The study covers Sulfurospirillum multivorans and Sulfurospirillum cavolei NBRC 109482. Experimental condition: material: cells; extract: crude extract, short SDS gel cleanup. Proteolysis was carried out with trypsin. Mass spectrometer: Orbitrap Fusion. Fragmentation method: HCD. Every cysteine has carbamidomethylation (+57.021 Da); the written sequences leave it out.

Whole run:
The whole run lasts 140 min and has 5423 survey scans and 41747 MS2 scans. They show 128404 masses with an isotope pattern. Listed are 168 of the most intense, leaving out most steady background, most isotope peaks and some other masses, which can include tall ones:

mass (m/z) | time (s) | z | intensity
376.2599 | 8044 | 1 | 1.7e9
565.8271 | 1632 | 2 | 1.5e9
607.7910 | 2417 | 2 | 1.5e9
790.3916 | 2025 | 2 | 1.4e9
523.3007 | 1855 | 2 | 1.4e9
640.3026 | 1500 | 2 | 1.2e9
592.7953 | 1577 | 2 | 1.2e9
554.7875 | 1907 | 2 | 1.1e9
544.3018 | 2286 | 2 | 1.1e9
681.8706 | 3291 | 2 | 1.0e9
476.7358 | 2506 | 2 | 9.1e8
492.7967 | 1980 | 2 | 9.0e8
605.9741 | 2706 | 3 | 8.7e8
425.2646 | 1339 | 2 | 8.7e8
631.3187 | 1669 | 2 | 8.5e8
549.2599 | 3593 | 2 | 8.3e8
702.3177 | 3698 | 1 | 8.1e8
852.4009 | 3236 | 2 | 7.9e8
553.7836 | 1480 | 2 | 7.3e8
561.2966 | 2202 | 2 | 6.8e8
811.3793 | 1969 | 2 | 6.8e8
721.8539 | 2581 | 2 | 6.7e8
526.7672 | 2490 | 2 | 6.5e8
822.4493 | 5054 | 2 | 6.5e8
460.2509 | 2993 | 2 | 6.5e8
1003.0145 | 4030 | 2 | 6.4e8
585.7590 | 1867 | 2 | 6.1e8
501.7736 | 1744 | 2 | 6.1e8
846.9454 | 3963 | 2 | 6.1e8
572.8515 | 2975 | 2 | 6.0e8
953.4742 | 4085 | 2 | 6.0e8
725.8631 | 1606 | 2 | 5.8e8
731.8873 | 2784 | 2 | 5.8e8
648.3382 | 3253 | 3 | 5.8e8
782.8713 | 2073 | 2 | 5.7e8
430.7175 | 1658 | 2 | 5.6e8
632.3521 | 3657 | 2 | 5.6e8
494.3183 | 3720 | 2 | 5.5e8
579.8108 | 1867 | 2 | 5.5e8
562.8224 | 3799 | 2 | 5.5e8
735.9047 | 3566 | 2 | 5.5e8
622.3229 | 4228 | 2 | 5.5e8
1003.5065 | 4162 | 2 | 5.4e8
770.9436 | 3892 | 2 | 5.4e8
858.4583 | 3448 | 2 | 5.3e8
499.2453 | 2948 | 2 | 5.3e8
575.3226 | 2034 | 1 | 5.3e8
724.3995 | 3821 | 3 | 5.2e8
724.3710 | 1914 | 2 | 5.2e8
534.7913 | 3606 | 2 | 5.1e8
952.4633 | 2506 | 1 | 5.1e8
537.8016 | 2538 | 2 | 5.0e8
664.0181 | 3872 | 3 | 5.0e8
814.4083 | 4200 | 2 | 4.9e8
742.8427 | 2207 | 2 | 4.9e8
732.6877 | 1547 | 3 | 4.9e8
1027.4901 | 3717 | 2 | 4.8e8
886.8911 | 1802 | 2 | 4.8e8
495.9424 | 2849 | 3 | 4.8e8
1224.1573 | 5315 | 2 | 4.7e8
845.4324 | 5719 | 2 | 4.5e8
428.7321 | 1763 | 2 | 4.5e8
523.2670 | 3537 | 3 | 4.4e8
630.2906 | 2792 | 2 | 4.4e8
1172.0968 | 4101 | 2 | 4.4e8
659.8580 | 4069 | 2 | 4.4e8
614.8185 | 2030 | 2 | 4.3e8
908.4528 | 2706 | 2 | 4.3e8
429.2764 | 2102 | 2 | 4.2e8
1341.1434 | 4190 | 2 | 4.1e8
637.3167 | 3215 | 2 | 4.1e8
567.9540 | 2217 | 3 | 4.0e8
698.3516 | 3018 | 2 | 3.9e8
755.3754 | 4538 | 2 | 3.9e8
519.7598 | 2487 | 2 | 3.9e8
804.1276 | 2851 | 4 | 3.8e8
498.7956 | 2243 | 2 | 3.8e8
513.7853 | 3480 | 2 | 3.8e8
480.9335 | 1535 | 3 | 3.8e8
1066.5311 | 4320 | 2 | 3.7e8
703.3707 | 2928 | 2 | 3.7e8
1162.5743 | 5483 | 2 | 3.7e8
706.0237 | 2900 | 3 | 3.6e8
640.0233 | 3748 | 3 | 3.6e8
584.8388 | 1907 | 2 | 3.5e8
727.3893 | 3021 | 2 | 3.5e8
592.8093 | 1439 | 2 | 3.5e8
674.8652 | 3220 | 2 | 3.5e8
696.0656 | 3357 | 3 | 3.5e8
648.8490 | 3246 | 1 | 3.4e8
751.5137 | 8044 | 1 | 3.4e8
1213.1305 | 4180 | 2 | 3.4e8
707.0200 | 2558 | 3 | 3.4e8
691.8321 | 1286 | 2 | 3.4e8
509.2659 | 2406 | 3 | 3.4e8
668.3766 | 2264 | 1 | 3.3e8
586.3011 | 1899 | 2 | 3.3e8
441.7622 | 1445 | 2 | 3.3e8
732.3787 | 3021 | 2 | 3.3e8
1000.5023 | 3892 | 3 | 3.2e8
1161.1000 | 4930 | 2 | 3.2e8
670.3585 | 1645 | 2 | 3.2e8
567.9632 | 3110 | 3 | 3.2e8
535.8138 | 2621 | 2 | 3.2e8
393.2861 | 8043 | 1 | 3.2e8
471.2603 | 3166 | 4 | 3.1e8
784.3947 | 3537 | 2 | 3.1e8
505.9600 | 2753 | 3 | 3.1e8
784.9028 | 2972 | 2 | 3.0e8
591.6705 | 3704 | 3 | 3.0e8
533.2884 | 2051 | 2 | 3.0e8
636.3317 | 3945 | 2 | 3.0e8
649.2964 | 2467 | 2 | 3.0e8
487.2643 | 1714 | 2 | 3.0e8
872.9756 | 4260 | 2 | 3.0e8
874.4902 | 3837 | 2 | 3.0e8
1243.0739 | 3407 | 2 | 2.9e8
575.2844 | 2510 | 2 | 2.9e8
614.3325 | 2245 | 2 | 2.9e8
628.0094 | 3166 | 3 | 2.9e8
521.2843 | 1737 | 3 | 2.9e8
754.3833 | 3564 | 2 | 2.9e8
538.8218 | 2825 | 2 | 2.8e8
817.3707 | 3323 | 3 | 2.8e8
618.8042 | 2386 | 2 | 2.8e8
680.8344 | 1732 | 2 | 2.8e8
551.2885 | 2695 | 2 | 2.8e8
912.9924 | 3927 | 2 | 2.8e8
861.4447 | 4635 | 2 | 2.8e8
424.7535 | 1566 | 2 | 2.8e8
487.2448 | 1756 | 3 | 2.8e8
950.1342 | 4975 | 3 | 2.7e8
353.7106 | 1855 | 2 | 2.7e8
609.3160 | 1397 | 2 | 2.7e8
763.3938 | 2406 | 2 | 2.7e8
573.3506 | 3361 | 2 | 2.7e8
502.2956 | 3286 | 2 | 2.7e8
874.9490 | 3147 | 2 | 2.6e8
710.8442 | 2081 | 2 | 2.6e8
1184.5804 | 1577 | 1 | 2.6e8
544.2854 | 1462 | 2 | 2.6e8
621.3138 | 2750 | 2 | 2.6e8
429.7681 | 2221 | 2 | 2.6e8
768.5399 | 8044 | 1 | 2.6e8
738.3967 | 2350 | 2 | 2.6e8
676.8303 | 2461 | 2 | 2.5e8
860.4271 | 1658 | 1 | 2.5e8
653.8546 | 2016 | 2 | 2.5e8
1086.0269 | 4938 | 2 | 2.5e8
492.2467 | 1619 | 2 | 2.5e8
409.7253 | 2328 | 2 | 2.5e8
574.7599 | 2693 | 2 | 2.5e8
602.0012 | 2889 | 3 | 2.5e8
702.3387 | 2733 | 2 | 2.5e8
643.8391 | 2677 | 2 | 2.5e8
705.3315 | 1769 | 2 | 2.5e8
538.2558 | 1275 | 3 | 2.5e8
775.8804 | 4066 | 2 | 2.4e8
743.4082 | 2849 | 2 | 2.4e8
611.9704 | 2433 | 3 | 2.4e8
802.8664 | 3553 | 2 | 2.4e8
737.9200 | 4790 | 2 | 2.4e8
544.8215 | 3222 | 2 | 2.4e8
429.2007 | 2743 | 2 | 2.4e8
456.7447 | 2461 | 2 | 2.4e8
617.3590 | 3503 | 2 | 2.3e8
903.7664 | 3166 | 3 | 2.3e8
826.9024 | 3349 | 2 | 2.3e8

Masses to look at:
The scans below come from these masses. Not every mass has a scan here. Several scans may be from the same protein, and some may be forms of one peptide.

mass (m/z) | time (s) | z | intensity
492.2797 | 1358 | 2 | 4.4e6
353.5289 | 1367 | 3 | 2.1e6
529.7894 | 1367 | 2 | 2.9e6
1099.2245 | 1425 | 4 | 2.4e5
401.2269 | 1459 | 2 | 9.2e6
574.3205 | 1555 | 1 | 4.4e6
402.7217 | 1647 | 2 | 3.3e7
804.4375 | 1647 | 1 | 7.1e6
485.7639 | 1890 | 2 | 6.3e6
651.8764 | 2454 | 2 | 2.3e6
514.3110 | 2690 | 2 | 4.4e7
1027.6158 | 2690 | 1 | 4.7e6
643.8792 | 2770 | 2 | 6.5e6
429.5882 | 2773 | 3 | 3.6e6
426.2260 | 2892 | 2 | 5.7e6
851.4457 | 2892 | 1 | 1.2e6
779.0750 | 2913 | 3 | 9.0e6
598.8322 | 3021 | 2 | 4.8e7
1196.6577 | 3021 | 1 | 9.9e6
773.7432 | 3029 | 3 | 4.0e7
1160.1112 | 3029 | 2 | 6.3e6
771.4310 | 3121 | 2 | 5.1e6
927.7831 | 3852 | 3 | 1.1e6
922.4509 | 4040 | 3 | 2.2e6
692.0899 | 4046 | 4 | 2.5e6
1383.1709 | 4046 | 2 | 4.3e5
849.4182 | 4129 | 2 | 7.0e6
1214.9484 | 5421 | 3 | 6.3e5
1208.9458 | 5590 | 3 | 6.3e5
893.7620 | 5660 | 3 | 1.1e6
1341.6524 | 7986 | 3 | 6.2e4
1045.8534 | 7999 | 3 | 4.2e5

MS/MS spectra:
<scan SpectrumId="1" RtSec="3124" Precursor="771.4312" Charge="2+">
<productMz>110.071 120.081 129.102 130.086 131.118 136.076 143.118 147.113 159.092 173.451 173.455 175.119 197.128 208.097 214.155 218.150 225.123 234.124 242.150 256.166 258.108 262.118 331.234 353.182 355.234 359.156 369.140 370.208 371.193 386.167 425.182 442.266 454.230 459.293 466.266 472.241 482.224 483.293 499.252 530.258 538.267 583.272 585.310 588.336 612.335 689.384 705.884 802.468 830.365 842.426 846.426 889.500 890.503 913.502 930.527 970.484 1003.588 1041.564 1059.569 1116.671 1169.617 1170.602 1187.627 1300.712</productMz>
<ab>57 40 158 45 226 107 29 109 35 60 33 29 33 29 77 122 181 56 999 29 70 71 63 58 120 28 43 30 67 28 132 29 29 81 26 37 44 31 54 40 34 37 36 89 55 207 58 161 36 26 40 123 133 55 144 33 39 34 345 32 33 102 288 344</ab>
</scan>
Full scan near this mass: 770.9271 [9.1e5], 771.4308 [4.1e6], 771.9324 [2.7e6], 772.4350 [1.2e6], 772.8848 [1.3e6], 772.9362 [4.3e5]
Top hit: LQIQEQLTEQIAK, 0.99
From: GTP cyclohydrolase 1 (folE, A0AA86AR69)
Interpreted peaks:
m/z 242.150: b2
m/z 1059.569: y9
m/z 1300.712: y11
m/z 1187.627: y10
m/z 689.384: y6
m/z 225.123: b2-NH3
m/z 802.468: y7
m/z 129.102: y1-H2O
m/z 930.527: y8
m/z 218.150: y2
m/z 355.234: b3
m/z 147.113: y1
m/z 1170.602: y10-NH3
m/z 588.336: y5
m/z 459.293: y4
m/z 214.155: a2
m/z 258.108: QE internal
m/z 371.193: IQE internal
m/z 331.234: y3
m/z 353.182: IQE-H2O internal
m/z 705.884: y12-H2O++
m/z 612.335: b5
m/z 913.502: y8-NH3
m/z 499.252: QIQE internal
m/z 130.086: y1-NH3
m/z 472.241: EQLT internal
m/z 585.310: y10-H2O++
m/z 1041.564: y9-H2O
m/z 1169.617: y10-H2O
m/z 483.293: b4
m/z 370.208: QIQ internal
m/z 442.266: y4-NH3
m/z 386.167: QEQ internal
m/z 359.156: TEQ internal
m/z 466.266: b4-NH3

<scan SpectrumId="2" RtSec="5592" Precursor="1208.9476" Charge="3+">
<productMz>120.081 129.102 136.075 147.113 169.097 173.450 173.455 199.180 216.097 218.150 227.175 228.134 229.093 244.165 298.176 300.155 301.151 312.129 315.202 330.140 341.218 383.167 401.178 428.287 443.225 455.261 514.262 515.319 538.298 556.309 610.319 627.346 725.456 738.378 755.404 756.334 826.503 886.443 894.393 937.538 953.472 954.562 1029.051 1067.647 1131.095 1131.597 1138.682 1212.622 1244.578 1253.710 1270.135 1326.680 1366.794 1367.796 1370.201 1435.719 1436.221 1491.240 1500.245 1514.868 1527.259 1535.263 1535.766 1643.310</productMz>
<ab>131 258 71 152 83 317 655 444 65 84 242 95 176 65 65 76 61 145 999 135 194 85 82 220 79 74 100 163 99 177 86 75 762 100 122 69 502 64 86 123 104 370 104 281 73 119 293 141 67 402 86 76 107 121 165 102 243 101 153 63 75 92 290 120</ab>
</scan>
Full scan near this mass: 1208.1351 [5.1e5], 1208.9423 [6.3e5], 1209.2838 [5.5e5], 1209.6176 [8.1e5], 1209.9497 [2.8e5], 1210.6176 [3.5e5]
Top hit: IINNTAQMSLDYGFKDANDFLDALQTPLSLPAK, 0.99
From: Oligosaccharyltransferase (SMUL_2464, A0AA86ANN7)
Interpreted peaks:
m/z 315.202: y3
m/z 725.456: y7
m/z 826.503: y8
m/z 199.180: a2
m/z 1253.710: y12
m/z 954.562: y9
m/z 1138.682: y11
m/z 1535.766: y28++ 13C
m/z 1067.647: y10
m/z 129.102: y1-H2O
m/z 1436.221: y26++ 13C
m/z 227.175: b2
m/z 428.287: y4
m/z 341.218: b3
m/z 556.309: b5
m/z 229.093: NN internal
m/z 1370.201: y25++
m/z 515.319: y5
m/z 147.113: y1
m/z 312.129: NNT-H2O internal
m/z 1212.622: y22++
m/z 330.140: NNT internal
m/z 120.081: imm(F)
m/z 937.538: y9-NH3
m/z 755.404: b7
m/z 1367.796: y13 13C
m/z 1131.597: y21++ 13C
m/z 1366.794: y13
m/z 1029.051: y19++
m/z 1435.719: y26++
m/z 1491.240: y27-NH3++
m/z 738.378: b7-NH3
m/z 538.298: b5-H2O
m/z 228.134: IN internal
m/z 1535.263: y28++
m/z 610.319: b6-NH3
m/z 1270.135: y23++
m/z 218.150: y2
m/z 169.097: PA internal
m/z 401.178: NNTA internal
m/z 443.225: INNT internal
m/z 300.155: LDA internal
m/z 1326.680: y24++
m/z 627.346: b6
m/z 455.261: b4
m/z 1131.095: y21++
m/z 136.075: imm(Y)
m/z 216.097: NT internal
m/z 298.176: y3-NH3
m/z 886.443: b8
m/z 301.151: TAQ internal

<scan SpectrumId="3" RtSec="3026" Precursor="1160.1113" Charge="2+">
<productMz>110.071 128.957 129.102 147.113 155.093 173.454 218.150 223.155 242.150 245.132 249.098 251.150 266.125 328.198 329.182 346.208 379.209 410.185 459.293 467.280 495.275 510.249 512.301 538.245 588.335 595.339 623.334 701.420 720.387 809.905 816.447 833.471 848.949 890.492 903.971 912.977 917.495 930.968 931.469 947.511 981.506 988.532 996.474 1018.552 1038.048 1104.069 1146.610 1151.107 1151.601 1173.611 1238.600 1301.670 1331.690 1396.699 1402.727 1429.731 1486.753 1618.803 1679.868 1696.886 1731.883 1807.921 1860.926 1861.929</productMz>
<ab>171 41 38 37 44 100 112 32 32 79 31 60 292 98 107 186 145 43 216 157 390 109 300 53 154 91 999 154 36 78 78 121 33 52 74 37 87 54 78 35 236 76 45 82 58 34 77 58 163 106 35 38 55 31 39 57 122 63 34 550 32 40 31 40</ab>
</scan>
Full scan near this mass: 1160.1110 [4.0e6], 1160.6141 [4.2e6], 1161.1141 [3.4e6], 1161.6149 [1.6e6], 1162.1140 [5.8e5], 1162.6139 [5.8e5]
Top hit: IMIHQPLGGAQGQATDIEIQAK, 0.99
From: ATP-dependent Clp protease proteolytic subunit (clpP, A0AA86E0V9)
Interpreted peaks:
m/z 623.334: b5
m/z 1696.886: y17
m/z 495.275: b4
m/z 266.125: HQ internal
m/z 981.506: y19++
m/z 459.293: y4
m/z 346.208: y3
m/z 110.071: imm(H)
m/z 1151.601: prec-NH3++
m/z 467.280: a4
m/z 588.335: y5
m/z 701.420: y6
m/z 379.209: IHQ internal
m/z 1486.753: y15
m/z 833.471: b7
m/z 218.150: y2
m/z 510.249: MIHQ internal
m/z 329.182: y3-NH3
m/z 1173.611: y11
m/z 328.198: y3-H2O
m/z 595.339: a5
m/z 917.495: y8
m/z 1018.552: b10
m/z 245.132: b2
m/z 809.905: b16++
m/z 816.447: y7
m/z 931.469: b18++ 13C
m/z 1146.610: b11
m/z 988.532: y9
m/z 903.971: y18-H2O++
m/z 1618.803: b16
m/z 251.150: IH internal
m/z 1038.048: y20++
m/z 1151.107: prec-H2O++
m/z 1429.731: y14
m/z 1331.690: b13
m/z 930.968: b18++
m/z 890.492: b8
m/z 1807.921: y18-NH3
m/z 1861.929: b18 13C
m/z 1402.727: b14
m/z 129.102: y1-H2O
m/z 1301.670: y12
m/z 912.977: y18++
m/z 147.113: y1
m/z 720.387: b6
m/z 947.511: b9
m/z 1679.868: y17-NH3
m/z 848.949: y17++
m/z 1731.883: b17
m/z 242.150: IQ internal
m/z 223.155: IH-CO internal
m/z 1860.926: b18

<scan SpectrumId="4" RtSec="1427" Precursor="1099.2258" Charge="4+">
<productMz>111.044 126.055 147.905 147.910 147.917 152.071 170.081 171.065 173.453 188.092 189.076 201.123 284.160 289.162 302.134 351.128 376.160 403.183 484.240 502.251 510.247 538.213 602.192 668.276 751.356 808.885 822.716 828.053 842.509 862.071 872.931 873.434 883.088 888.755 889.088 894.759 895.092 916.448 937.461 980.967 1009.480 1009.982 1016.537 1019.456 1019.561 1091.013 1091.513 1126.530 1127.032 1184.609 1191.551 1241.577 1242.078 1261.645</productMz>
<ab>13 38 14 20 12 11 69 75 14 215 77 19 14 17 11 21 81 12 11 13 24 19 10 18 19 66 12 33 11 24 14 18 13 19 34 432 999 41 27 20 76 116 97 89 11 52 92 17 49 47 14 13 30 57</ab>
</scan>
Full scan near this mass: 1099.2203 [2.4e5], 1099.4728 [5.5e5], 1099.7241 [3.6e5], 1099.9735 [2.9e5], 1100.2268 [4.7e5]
Top hit: not identified

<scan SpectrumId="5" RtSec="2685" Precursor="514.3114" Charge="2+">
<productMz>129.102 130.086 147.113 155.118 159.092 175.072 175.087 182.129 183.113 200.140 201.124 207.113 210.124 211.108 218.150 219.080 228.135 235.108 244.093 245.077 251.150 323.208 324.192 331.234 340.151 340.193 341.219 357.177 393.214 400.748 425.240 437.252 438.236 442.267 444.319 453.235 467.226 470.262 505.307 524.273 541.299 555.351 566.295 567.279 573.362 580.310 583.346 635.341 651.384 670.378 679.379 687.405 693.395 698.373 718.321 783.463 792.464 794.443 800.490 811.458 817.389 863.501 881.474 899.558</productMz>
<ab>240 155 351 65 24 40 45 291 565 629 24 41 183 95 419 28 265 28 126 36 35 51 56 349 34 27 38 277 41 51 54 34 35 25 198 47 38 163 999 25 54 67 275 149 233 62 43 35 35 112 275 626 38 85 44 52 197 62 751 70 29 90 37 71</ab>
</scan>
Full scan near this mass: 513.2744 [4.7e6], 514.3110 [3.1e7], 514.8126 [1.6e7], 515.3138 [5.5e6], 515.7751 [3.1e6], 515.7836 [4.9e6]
Top hit: QVLNEILAK, 0.99
From: ATP-dependent Clp protease proteolytic subunit (clpP, A0AA86E0V9)
Interpreted peaks:
m/z 505.307: prec-H2O++
m/z 800.490: y7
m/z 200.140: a2
m/z 687.405: y6
m/z 218.150: y2
m/z 147.113: y1
m/z 331.234: y3
m/z 357.177: LNE internal
m/z 566.295: b5-H2O
m/z 679.379: b6-H2O
m/z 228.135: b2
m/z 129.102: y1-H2O
m/z 573.362: y5
m/z 444.319: y4
m/z 792.464: b7-H2O
m/z 210.124: b2-H2O
m/z 470.262: LNEI internal
m/z 130.086: y1-NH3
m/z 567.279: b5-NH3
m/z 244.093: NE internal
m/z 670.378: y6-NH3
m/z 211.108: b2-NH3
m/z 863.501: b8-H2O
m/z 899.558: y8
m/z 555.351: y5-H2O
m/z 324.192: b3-NH3
m/z 783.463: y7-NH3
m/z 400.748: y7++
m/z 323.208: b3-H2O
m/z 341.219: b3
m/z 438.236: b4-NH3
m/z 437.252: b4-H2O
m/z 201.124: y2-NH3

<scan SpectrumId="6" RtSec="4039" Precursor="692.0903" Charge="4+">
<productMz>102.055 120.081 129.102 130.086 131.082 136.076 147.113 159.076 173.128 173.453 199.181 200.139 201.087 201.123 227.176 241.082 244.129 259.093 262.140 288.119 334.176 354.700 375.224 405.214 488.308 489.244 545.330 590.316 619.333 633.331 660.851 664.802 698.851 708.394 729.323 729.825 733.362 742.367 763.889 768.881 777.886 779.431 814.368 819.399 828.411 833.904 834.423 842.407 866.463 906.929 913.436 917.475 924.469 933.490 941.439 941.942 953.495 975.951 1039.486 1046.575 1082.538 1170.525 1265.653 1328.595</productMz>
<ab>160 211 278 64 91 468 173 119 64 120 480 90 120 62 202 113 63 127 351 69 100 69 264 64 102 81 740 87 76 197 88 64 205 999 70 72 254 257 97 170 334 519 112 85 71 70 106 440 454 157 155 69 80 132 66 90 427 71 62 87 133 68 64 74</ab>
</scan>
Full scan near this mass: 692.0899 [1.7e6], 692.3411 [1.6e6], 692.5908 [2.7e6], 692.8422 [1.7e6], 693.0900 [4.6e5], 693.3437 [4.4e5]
Top hit: IIKDTERDFFMSAEESSAYGLIDK, 0.99
From: ATP-dependent Clp protease proteolytic subunit (clpP, A0AA86E0V9)
Interpreted peaks:
m/z 708.394: y6
m/z 545.330: y5
m/z 779.431: y7
m/z 199.181: a2
m/z 136.076: imm(Y)
m/z 866.463: y8
m/z 842.407: b14++
m/z 953.495: y9
m/z 262.140: y2
m/z 777.886: b13++
m/z 129.102: y1-H2O
m/z 375.224: y3
m/z 742.367: b12++
m/z 733.362: b12-H2O++
m/z 120.081: imm(F)
m/z 698.851: b11++
m/z 227.176: b2
m/z 633.331: b10++
m/z 147.113: y1
m/z 768.881: b13-H2O++
m/z 102.055: imm(E)
m/z 906.929: b15++
m/z 1082.538: y10
m/z 259.093: EE internal
m/z 201.087: AE internal
m/z 159.076: SA internal
m/z 241.082: EE-H2O internal
m/z 488.308: y4
m/z 334.176: YGL internal
m/z 131.082: SA-CO internal
m/z 941.942: b16-H2O++ 13C
m/z 354.700: y6++
m/z 288.119: SAE internal
m/z 941.439: b16-H2O++
m/z 405.214: AYGL internal
m/z 130.086: y1-NH3
m/z 1265.653: b10
m/z 244.129: y2-H2O

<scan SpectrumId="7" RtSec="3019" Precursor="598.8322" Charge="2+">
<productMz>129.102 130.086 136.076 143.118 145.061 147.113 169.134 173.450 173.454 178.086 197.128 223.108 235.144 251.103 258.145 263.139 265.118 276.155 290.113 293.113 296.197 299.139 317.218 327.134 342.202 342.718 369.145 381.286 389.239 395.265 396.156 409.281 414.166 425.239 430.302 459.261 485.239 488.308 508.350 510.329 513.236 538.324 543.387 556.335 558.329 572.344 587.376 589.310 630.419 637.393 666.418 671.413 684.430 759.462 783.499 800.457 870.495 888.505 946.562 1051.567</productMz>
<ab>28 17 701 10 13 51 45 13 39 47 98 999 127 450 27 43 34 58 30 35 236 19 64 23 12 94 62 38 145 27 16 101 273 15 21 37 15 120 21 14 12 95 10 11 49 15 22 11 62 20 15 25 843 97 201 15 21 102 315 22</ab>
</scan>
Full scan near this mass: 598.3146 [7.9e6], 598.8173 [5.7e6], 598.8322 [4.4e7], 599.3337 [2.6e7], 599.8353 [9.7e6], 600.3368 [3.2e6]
Top hit: SYYVPVVIEK, 0.99
From: ATP-dependent Clp protease proteolytic subunit (clpP, A0AA86E0V9)
Interpreted peaks:
m/z 223.108: a2
m/z 684.430: y6
m/z 136.076: imm(Y)
m/z 251.103: b2
m/z 946.562: y8
m/z 414.166: b3
m/z 296.197: VPV internal
m/z 783.499: y7
m/z 389.239: y3
m/z 235.144: YV-CO internal
m/z 488.308: y4
m/z 409.281: PVVI internal
m/z 197.128: VP internal
m/z 538.324: PVVIE internal
m/z 342.718: y6++
m/z 276.155: y2
m/z 147.113: y1
m/z 169.134: VP-CO internal
m/z 263.139: YV internal
m/z 459.261: YVPV internal
m/z 129.102: y1-H2O
m/z 395.265: VPVV internal
m/z 258.145: y2-H2O
m/z 327.134: YY internal
m/z 587.376: y5
m/z 299.139: YY-CO internal
m/z 130.086: y1-NH3
m/z 396.156: b3-H2O
m/z 485.239: a4
m/z 666.418: y6-H2O
m/z 342.202: VIE internal
m/z 513.236: b4
Probable co-eluting peptide: GSYEESLIGLK (2+), giving b2 145.061, y3 317.218, y4 430.302, y5 543.387, y6 630.419, y7 759.462, y8 888.505, y9 1051.567

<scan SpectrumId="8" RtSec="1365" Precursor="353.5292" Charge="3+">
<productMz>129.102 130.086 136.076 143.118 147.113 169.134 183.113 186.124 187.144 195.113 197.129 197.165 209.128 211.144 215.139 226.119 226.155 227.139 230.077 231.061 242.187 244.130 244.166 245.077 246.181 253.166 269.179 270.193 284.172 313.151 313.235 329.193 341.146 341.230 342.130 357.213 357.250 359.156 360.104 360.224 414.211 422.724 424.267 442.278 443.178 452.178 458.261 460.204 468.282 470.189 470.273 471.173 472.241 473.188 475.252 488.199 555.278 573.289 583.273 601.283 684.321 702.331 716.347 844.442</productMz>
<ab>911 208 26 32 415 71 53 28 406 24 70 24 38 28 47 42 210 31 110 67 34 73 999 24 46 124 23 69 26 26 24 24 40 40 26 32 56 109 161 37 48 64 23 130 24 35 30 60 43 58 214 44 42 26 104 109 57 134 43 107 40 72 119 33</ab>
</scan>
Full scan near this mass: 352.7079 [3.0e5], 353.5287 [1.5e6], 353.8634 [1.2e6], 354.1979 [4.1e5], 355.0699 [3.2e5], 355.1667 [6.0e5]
Top hit: TLKDDEIPK, 0.99
From: Substrate-specific component of nickel/cobalt ECF transporter, NikM (SMUL_1632, A0AA86AL94)
Interpreted peaks:
m/z 244.166: y2
m/z 129.102: y1-H2O
m/z 147.113: y1
m/z 187.144: a2
m/z 226.155: y2-H2O
m/z 130.086: y1-NH3
m/z 360.104: DDE internal
m/z 573.289: b5
m/z 716.347: y6
m/z 359.156: KDD internal
m/z 488.199: KDDE internal
m/z 244.130: KD internal
m/z 702.331: b6
m/z 197.129: b2-H2O
m/z 231.061: DD internal
m/z 422.724: y7++
m/z 555.278: b5-H2O
m/z 357.250: y3
m/z 414.211: y7-NH3++
m/z 215.139: b2
m/z 468.282: y4-H2O
m/z 472.241: LKDD internal
m/z 684.321: b6-H2O
m/z 242.187: LK internal
m/z 844.442: y7
m/z 357.213: LKD internal
m/z 227.139: y2-NH3
m/z 458.261: b4
m/z 211.144: IP internal
m/z 473.188: DDEI internal
m/z 245.077: DE internal

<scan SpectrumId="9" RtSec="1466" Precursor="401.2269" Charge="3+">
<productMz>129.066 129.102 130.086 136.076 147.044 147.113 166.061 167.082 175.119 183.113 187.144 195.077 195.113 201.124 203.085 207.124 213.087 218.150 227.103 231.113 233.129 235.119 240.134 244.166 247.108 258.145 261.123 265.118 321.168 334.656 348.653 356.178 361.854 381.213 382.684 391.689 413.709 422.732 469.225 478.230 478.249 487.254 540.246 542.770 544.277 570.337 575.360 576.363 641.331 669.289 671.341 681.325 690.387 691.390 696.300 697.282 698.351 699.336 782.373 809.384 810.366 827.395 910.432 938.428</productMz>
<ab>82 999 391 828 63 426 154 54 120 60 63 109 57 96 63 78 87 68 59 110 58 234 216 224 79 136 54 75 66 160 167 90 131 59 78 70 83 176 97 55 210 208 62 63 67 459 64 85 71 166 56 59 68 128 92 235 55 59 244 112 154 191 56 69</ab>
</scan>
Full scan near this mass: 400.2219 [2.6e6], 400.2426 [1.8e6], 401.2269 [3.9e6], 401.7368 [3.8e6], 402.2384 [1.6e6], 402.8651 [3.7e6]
Top hit: no confident match

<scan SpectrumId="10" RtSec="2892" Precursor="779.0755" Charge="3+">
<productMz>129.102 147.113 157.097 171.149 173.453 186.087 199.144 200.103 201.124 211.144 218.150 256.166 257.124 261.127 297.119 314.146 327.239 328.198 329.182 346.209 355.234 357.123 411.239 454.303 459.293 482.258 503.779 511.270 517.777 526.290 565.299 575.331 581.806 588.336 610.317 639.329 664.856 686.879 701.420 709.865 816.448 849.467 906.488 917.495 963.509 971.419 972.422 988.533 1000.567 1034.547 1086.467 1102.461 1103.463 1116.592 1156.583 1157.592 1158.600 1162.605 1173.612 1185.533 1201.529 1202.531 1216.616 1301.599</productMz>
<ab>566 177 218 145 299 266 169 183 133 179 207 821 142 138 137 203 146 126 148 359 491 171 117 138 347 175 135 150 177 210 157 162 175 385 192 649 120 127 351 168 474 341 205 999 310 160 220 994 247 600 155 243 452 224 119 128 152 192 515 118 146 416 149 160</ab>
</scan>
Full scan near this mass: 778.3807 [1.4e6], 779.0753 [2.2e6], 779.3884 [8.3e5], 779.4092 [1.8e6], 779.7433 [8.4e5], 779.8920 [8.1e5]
Relative to scan 3, the neutral mass is about 16.00 Da heavier. The peaks in common include scan 3's y3, y4, y5, y6, y7, y8, y9 and y11. Moved by the same mass: scan 3's b2 to 261.127, b4 to 511.270, b5 to 639.329, b7 to 849.467, b8 to 906.488.
Top hit: IM[Oxidation]IHQPLGGAQGQATDIEIQAK, 0.99
From: ATP-dependent Clp protease proteolytic subunit (clpP, A0AA86E0V9)
Interpreted peaks:
m/z 917.495: y8
m/z 988.533: y9
m/z 639.329: b5
m/z 1034.547: b10
m/z 129.102: y1-H2O
m/z 1173.612: y11
m/z 816.448: y7
m/z 588.336: y5
m/z 346.209: y3
m/z 701.420: y6
m/z 459.293: y4
m/z 849.467: b7
m/z 963.509: b9
m/z 186.087: QG internal
m/z 1116.592: y10
m/z 218.150: y2
m/z 906.488: b8
m/z 314.146: QGQ internal
m/z 1162.605: b11
m/z 610.317: b12++
m/z 200.103: AQ internal
m/z 211.144: PL internal
m/z 147.113: y1
m/z 517.777: b10++
m/z 482.258: b9++
m/z 581.806: b11++
m/z 709.865: b14++
m/z 575.331: b5-CH4SO
m/z 1158.600: y11-NH3 13C2
m/z 511.270: b4
m/z 329.182: y3-NH3
m/z 257.124: GAQ internal
m/z 261.127: b2
m/z 201.124: y2-NH3
m/z 1157.592: y11-NH3 13C
m/z 328.198: y3-H2O
m/z 1156.583: y11-NH3

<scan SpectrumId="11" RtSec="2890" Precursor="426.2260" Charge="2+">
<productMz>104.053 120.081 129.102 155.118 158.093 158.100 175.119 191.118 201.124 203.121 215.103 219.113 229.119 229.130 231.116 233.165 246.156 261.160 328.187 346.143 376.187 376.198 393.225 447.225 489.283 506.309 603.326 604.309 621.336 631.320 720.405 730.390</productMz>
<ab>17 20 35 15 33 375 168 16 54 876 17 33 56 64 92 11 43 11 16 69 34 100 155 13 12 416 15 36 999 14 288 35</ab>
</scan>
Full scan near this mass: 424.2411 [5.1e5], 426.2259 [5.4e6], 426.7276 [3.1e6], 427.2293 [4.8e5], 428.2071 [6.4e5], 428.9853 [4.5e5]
Top hit: MVDIFAR, 0.99
From: GTP cyclohydrolase 1 (folE, A0AA86AR69)
Interpreted peaks:
m/z 621.336: y5
m/z 203.121: a2
m/z 506.309: y4
m/z 720.405: y6
m/z 175.119: y1
m/z 393.225: y3
m/z 376.198: y3-NH3
m/z 231.116: b2
m/z 346.143: b3
m/z 229.130: y2-NH3
m/z 229.119: DI internal
m/z 201.124: DI-CO internal
m/z 246.156: y2
m/z 604.309: y5-NH3
m/z 376.187: DIF internal
m/z 219.113: FA internal
m/z 158.093: y1-NH3
m/z 120.081: imm(F)
m/z 215.103: VD internal
m/z 104.053: imm(M)
m/z 328.187: VDI internal
m/z 191.118: FA-CO internal
m/z 603.326: y5-H2O
m/z 447.225: DIFA internal
m/z 489.283: y4-NH3
m/z 261.160: IF internal
m/z 233.165: IF-CO internal

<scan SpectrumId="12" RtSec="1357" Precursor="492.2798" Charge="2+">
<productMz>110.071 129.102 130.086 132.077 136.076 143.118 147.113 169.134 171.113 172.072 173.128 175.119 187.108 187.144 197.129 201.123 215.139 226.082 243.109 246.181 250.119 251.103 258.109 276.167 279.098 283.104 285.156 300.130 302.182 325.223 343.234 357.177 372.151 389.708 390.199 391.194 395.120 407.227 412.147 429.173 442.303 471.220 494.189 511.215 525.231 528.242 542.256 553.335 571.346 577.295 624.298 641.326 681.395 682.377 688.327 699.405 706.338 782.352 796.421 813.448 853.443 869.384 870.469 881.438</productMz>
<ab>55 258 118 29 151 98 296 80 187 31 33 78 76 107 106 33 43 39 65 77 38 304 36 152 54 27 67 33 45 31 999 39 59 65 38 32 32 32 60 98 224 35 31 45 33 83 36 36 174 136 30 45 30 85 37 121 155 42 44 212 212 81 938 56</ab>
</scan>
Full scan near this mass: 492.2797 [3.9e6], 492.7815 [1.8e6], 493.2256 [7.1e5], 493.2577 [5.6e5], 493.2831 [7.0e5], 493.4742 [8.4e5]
Top hit: IGNQEVPVK, 0.99
From: Oligosaccharyltransferase (SMUL_2464, A0AA86ANN7)
Interpreted peaks:
m/z 343.234: y3
m/z 870.469: y8
m/z 147.113: y1
m/z 129.102: y1-H2O
m/z 442.303: y4
m/z 813.448: y7
m/z 853.443: y8-NH3
m/z 171.113: b2
m/z 571.346: y5
m/z 699.405: y6
m/z 130.086: y1-NH3
m/z 197.129: VP internal
m/z 143.118: a2
m/z 429.173: GNQE internal
m/z 682.377: y6-NH3
m/z 169.134: VP-CO internal
m/z 246.181: y2
m/z 285.156: b3
m/z 243.109: NQ internal
m/z 372.151: NQE internal
m/z 641.326: b6
m/z 796.421: y7-NH3
m/z 357.177: QEV internal
m/z 258.109: QE internal
m/z 542.256: b5
m/z 553.335: y5-H2O
m/z 471.220: NQEV internal
m/z 525.231: b5-NH3
m/z 300.130: GNQ internal
m/z 407.227: y7++
m/z 325.223: y3-H2O
m/z 172.072: GN internal
m/z 624.298: b6-NH3
m/z 681.395: y6-H2O

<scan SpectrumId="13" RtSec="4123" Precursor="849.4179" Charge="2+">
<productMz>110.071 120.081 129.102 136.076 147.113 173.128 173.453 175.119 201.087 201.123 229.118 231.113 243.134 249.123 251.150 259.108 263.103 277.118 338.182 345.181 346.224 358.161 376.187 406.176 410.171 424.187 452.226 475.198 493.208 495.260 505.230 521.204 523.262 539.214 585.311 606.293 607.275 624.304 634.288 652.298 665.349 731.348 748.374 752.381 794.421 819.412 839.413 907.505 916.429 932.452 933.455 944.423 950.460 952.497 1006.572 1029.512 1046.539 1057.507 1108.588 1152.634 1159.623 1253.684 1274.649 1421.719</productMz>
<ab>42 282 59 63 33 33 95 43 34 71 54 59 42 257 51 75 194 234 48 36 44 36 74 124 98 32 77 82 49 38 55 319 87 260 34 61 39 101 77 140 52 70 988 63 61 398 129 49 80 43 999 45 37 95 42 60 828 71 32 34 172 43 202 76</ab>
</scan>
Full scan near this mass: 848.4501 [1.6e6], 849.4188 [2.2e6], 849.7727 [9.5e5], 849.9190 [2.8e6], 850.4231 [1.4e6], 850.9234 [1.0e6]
Top hit: EFFDIINAPQANRY, 0.99
From: GTP cyclohydrolase 1 (folE, A0AA86AR69)
Interpreted peaks:
m/z 933.455: y8
m/z 748.374: y6
m/z 1046.539: y9
m/z 819.412: y7
m/z 521.204: b4-H2O
m/z 120.081: imm(F)
m/z 539.214: b4
m/z 249.123: a2
m/z 277.118: b2
m/z 1274.649: y11
m/z 263.103: FD internal
m/z 1159.623: y10
m/z 652.298: b5
m/z 406.176: b3-H2O
m/z 624.304: a5
m/z 410.171: FFD internal
m/z 523.262: y4
m/z 916.429: y8-NH3
m/z 452.226: y3
m/z 634.288: b5-H2O
m/z 1421.719: y12
m/z 259.108: b2-H2O
m/z 376.187: FDI internal
m/z 201.123: DI-CO internal
m/z 731.348: y6-NH3
m/z 136.076: imm(Y)
m/z 1029.512: b9-H2O
m/z 229.118: DI internal
m/z 338.182: y2
m/z 932.452: b8-H2O
m/z 950.460: b8
m/z 424.187: b3

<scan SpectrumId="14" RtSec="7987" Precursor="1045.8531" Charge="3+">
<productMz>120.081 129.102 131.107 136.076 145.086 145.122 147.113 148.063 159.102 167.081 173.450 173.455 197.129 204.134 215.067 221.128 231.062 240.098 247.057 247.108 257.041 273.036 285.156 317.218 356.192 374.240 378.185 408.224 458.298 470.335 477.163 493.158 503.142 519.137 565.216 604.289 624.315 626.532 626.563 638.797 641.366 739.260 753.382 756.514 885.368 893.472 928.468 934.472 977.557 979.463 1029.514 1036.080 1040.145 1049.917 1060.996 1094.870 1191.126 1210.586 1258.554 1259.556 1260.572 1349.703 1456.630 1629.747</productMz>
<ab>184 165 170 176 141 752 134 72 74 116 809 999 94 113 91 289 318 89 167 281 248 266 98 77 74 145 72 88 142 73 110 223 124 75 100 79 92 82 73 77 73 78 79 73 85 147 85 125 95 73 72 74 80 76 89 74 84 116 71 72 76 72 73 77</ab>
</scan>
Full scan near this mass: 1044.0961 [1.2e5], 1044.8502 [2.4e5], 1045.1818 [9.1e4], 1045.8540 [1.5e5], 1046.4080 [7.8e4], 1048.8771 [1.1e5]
Top hit: no peptide assigned

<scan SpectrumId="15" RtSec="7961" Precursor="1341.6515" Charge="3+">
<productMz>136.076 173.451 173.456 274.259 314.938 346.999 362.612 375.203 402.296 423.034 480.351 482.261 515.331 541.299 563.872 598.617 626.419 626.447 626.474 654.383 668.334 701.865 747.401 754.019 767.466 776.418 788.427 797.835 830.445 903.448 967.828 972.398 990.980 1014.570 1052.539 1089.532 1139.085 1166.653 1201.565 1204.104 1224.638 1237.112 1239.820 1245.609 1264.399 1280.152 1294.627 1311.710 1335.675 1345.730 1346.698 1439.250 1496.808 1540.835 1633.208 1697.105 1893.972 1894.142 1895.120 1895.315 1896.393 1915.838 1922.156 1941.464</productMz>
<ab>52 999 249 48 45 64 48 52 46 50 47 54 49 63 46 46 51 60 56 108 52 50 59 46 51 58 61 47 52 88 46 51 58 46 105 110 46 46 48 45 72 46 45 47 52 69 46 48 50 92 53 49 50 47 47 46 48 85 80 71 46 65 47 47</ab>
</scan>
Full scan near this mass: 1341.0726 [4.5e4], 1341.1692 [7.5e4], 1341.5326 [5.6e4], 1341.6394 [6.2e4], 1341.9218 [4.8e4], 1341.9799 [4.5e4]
Top hit: no confident match

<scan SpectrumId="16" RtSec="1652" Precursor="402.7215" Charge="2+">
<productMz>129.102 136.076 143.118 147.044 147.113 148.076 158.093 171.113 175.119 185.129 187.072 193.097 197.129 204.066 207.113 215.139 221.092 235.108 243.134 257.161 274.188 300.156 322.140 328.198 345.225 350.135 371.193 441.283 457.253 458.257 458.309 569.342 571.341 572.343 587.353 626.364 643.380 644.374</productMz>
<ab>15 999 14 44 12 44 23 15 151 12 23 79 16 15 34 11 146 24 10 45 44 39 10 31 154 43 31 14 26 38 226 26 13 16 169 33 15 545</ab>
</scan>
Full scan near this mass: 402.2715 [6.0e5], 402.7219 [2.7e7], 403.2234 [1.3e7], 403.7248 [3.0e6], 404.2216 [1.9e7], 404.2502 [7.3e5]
Top hit: YALPNAR, 0.90
From: ATP-dependent Clp protease proteolytic subunit (clpP, A0AA86E0V9)
Interpreted peaks:
m/z 136.076: imm(Y)
m/z 175.119: y1
m/z 207.113: a2
m/z 457.253: y4
m/z 235.108: b2
m/z 158.093: y1-NH3

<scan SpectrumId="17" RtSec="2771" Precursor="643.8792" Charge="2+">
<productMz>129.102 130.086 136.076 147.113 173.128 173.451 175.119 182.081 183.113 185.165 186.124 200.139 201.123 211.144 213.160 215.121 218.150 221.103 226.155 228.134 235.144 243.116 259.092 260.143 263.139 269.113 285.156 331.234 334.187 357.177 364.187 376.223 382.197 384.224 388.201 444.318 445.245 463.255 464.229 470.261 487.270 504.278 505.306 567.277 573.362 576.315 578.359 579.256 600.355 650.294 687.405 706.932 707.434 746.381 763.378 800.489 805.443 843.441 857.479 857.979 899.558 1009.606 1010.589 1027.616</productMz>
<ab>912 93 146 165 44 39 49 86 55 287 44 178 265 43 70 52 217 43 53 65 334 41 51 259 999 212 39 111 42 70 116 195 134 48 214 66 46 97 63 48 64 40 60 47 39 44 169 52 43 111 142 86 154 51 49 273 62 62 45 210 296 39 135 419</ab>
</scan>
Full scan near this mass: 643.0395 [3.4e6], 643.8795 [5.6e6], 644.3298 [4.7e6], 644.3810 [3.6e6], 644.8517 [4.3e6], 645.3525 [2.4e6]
Relative to scan 5, the neutral mass is about 259.14 Da heavier. Recurring here: scan 5's y1, y2, y3, y4, y5, y6, y7 and y8. Moved by the same mass: scan 5's b2 to 487.270 (b4 here), b3 to 600.355 (b5 here).
Top hit: MKQVLNEILAK, 0.99
From: ATP-dependent Clp protease proteolytic subunit (clpP, A0AA86E0V9)
Interpreted peaks:
m/z 129.102: y1-H2O
m/z 1027.616: y9
m/z 899.558: y8
m/z 800.489: y7
m/z 201.123: y2-NH3
m/z 260.143: b2
m/z 218.150: y2
m/z 388.201: b3
m/z 200.139: y2-H2O
m/z 578.359: y10++
m/z 147.113: y1
m/z 687.405: y6
m/z 1010.589: y9-NH3
m/z 331.234: y3
m/z 130.086: y1-NH3
m/z 357.177: LNE internal
m/z 444.318: y4
m/z 487.270: b4
m/z 843.441: b7
m/z 505.306: y9-H2O++
m/z 470.261: LNEI internal
m/z 600.355: b5
m/z 243.116: b2-NH3
m/z 573.362: y5
m/z 1009.606: y9-H2O

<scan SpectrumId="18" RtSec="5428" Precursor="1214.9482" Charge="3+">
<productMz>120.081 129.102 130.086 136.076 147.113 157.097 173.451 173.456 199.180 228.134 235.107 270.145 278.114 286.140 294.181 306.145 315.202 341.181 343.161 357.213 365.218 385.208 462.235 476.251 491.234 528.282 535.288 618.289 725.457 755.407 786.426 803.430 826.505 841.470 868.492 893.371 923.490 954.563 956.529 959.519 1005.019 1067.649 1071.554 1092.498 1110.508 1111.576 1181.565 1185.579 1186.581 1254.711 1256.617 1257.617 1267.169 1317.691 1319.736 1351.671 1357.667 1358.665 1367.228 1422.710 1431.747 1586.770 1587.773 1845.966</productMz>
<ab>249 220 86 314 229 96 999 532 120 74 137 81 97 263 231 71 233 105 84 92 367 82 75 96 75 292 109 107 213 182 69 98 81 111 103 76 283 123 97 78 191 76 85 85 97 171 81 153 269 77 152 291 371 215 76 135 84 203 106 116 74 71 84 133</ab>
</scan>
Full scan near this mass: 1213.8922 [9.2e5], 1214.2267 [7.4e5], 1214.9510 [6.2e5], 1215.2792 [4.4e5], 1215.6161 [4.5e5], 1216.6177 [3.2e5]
Top hit: IINNTAQM[Oxidation]SLDYGFKDANDFLDALQTPLSLPAK as its M+2 isotope, 0.60 or anything else, 0.40
From: Oligosaccharyltransferase (SMUL_2464, A0AA86ANN7), if the peptide is right
Interpreted peaks:
m/z 136.076: imm(Y)
m/z 120.081: imm(F)
m/z 315.202: y3
m/z 147.113: y1
m/z 129.102: y1-H2O
m/z 1317.691: y24-H2O++
m/z 725.457: y7
m/z 755.407: b7
m/z 954.563: y9
m/z 199.180: a2
m/z 130.086: y1-NH3
m/z 826.505: y8
m/z 1067.649: y10
m/z 462.235: FKDA internal

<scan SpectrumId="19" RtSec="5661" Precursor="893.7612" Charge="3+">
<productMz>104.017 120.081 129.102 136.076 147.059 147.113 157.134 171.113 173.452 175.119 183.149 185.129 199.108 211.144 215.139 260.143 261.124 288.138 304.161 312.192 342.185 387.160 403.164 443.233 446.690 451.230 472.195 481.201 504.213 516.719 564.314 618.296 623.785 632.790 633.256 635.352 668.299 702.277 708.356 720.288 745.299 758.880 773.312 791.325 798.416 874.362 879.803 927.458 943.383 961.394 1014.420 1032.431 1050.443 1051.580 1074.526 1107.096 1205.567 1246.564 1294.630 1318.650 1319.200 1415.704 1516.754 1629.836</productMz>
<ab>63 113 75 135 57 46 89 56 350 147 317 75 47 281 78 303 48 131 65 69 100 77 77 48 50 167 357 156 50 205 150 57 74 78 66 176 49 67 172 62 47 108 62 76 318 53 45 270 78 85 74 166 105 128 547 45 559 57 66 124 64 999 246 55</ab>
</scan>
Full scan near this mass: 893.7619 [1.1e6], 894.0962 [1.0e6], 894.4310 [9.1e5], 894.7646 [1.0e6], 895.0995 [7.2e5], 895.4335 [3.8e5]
Top hit: unassigned

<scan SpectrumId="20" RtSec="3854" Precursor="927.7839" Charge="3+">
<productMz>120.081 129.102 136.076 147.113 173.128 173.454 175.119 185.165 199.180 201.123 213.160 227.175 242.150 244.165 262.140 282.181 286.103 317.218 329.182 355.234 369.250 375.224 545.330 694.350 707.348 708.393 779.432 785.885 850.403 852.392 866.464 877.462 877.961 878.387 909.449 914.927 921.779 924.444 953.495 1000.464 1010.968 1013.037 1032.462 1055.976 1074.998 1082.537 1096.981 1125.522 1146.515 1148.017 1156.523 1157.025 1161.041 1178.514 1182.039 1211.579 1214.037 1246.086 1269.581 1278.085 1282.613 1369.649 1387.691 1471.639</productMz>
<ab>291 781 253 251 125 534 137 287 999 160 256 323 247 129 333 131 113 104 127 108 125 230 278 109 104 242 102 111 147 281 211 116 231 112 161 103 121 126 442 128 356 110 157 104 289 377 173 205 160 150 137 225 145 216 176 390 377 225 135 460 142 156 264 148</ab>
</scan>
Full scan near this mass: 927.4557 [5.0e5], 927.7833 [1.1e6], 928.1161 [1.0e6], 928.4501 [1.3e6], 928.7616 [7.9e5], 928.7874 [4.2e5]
Relative to scan 6, the neutral mass is about 16.00 Da heavier. Shared peaks include scan 6's y2, y3, y5, y6, y7, y8, y9 and y10. Moved by the same mass, divided by the ion's charge: scan 6's b13++ to 785.885, b14++ to 850.403, b15++ to 914.927.
Top hit: IIKDTERDFFM[Oxidation]SAEESSAYGLIDK, 0.99
From: ATP-dependent Clp protease proteolytic subunit (clpP, A0AA86E0V9)
Interpreted peaks:
m/z 199.180: a2
m/z 129.102: y1-H2O
m/z 1278.085: y22++
m/z 953.495: y9
m/z 1211.579: y11
m/z 1082.537: y10
m/z 1214.037: y21++
m/z 262.140: y2
m/z 227.175: b2
m/z 120.081: imm(F)
m/z 852.392: y22+++
m/z 545.330: y5
m/z 136.076: imm(Y)
m/z 147.113: y1
m/z 708.393: y6
m/z 375.224: y3
m/z 1246.086: y22-CH4SO++
m/z 1157.025: y20++ 13C
m/z 866.464: y8
m/z 1182.039: y21-CH4SO++
m/z 1369.649: y13
m/z 1148.017: y20-NH3++
m/z 850.403: b14++
m/z 1282.613: y12
m/z 1156.523: y20++
m/z 1269.581: y22-NH3++
m/z 921.779: prec-H2O+++
m/z 785.885: b13++
m/z 914.927: b15++
m/z 779.432: y7

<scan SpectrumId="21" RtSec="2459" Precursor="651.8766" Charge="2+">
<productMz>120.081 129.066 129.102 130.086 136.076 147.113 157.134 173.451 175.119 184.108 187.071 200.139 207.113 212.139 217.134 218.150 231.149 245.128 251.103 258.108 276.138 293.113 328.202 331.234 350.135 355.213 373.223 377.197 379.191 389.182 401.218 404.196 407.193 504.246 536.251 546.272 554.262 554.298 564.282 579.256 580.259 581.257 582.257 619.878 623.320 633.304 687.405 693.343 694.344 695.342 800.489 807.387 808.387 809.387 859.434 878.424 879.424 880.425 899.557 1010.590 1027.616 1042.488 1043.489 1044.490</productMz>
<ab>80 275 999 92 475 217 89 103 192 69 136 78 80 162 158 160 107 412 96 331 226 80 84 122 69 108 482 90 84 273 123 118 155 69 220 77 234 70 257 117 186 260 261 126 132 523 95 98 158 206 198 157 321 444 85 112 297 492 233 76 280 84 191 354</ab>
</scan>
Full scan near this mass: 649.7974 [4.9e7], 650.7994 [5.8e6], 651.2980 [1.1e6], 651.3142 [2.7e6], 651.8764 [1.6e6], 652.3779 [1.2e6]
Compared with scan 17, the neutral mass is about 15.99 Da heavier. Recurring here: that scan's y1, y2, y3, y6, y7, y8 and y9. Shifted by that mass: scan 17's b2 to 276.138, b3 to 404.196, b7 to 859.434.
Top hit: M[Oxidation]KQVLNEILAK, 0.90
From: ATP-dependent Clp protease proteolytic subunit (clpP, A0AA86E0V9)
Interpreted peaks:
m/z 129.102: y1-H2O
m/z 1027.616: y9
m/z 899.557: y8
m/z 276.138: b2
m/z 147.113: y1
m/z 800.489: y7
m/z 212.139: b2-CH4SO
m/z 218.150: y2
m/z 619.878: prec-CH4SO++
m/z 331.234: y3
m/z 404.196: b3
m/z 687.405: y6
m/z 130.086: y1-NH3
m/z 859.434: b7
m/z 200.139: y2-H2O
m/z 1010.590: y9-NH3

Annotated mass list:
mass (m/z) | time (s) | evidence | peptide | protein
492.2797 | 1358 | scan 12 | IGNQEVPVK | Oligosaccharyltransferase (A0AA86ANN7)
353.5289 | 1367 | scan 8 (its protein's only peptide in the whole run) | TLKDDEIPK | Substrate-specific component of nickel/cobalt ECF transporter, NikM (A0AA86AL94) (rests on one peptide)
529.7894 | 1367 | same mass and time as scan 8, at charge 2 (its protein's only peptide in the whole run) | TLKDDEIPK | Substrate-specific component of nickel/cobalt ECF transporter, NikM (A0AA86AL94) (rests on one peptide)
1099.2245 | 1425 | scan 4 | unknown | -
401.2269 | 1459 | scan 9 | unknown | -
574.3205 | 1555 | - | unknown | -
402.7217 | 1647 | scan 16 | YALPNAR | clpP
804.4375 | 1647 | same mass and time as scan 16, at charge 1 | YALPNAR | clpP
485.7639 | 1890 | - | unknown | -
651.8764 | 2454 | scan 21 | M[Oxidation]KQVLNEILAK | clpP
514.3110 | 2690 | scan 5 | QVLNEILAK | clpP
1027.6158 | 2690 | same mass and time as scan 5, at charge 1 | QVLNEILAK | clpP
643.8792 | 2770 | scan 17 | MKQVLNEILAK | clpP
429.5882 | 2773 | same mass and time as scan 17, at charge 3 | MKQVLNEILAK | clpP
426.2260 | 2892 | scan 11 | MVDIFAR | folE
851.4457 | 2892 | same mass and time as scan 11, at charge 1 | MVDIFAR | folE
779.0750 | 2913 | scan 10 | IM[Oxidation]IHQPLGGAQGQATDIEIQAK | clpP
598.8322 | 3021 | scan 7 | SYYVPVVIEK | clpP
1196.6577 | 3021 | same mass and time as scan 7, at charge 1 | SYYVPVVIEK | clpP
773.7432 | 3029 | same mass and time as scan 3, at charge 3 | IMIHQPLGGAQGQATDIEIQAK | clpP
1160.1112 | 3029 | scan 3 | IMIHQPLGGAQGQATDIEIQAK | clpP
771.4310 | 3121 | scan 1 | LQIQEQLTEQIAK | folE
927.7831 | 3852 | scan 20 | IIKDTERDFFM[Oxidation]SAEESSAYGLIDK | clpP
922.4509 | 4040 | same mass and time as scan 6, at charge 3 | IIKDTERDFFMSAEESSAYGLIDK | clpP
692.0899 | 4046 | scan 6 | IIKDTERDFFMSAEESSAYGLIDK | clpP
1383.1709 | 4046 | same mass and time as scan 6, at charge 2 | IIKDTERDFFMSAEESSAYGLIDK | clpP
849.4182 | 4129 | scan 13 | EFFDIINAPQANRY | folE
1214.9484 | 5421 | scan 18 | IINNTAQM[Oxidation]SLDYGFKDANDFLDALQTPLSLPAK as its M+2 isotope (uncertain) | Oligosaccharyltransferase (A0AA86ANN7), if the peptide is right
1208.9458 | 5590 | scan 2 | IINNTAQMSLDYGFKDANDFLDALQTPLSLPAK | Oligosaccharyltransferase (A0AA86ANN7)
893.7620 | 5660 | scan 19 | unknown | -
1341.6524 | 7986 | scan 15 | unknown | -
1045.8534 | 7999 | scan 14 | unknown | -

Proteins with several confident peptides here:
- Scans 1, 11 and 13: 3 peptides of GTP cyclohydrolase 1 (folE, A0AA86AR69). These scans cover residues 107-113, 115-127 and 178-191 of its 191 residues.
- Scans 2 and 12: 2 peptides of Oligosaccharyltransferase (SMUL_2464, A0AA86ANN7). These scans cover residues 533-565 and 633-641 of its 720 residues. Scan 18 may belong here too.
- Scans 3, 5, 6, 7, 10, 16, 17, 20 and 21: 6 peptides of ATP-dependent Clp protease proteolytic subunit (clpP, A0AA86E0V9). These scans cover residues 2-11, 114-142, 147-157 and 166-189 of its 196 residues.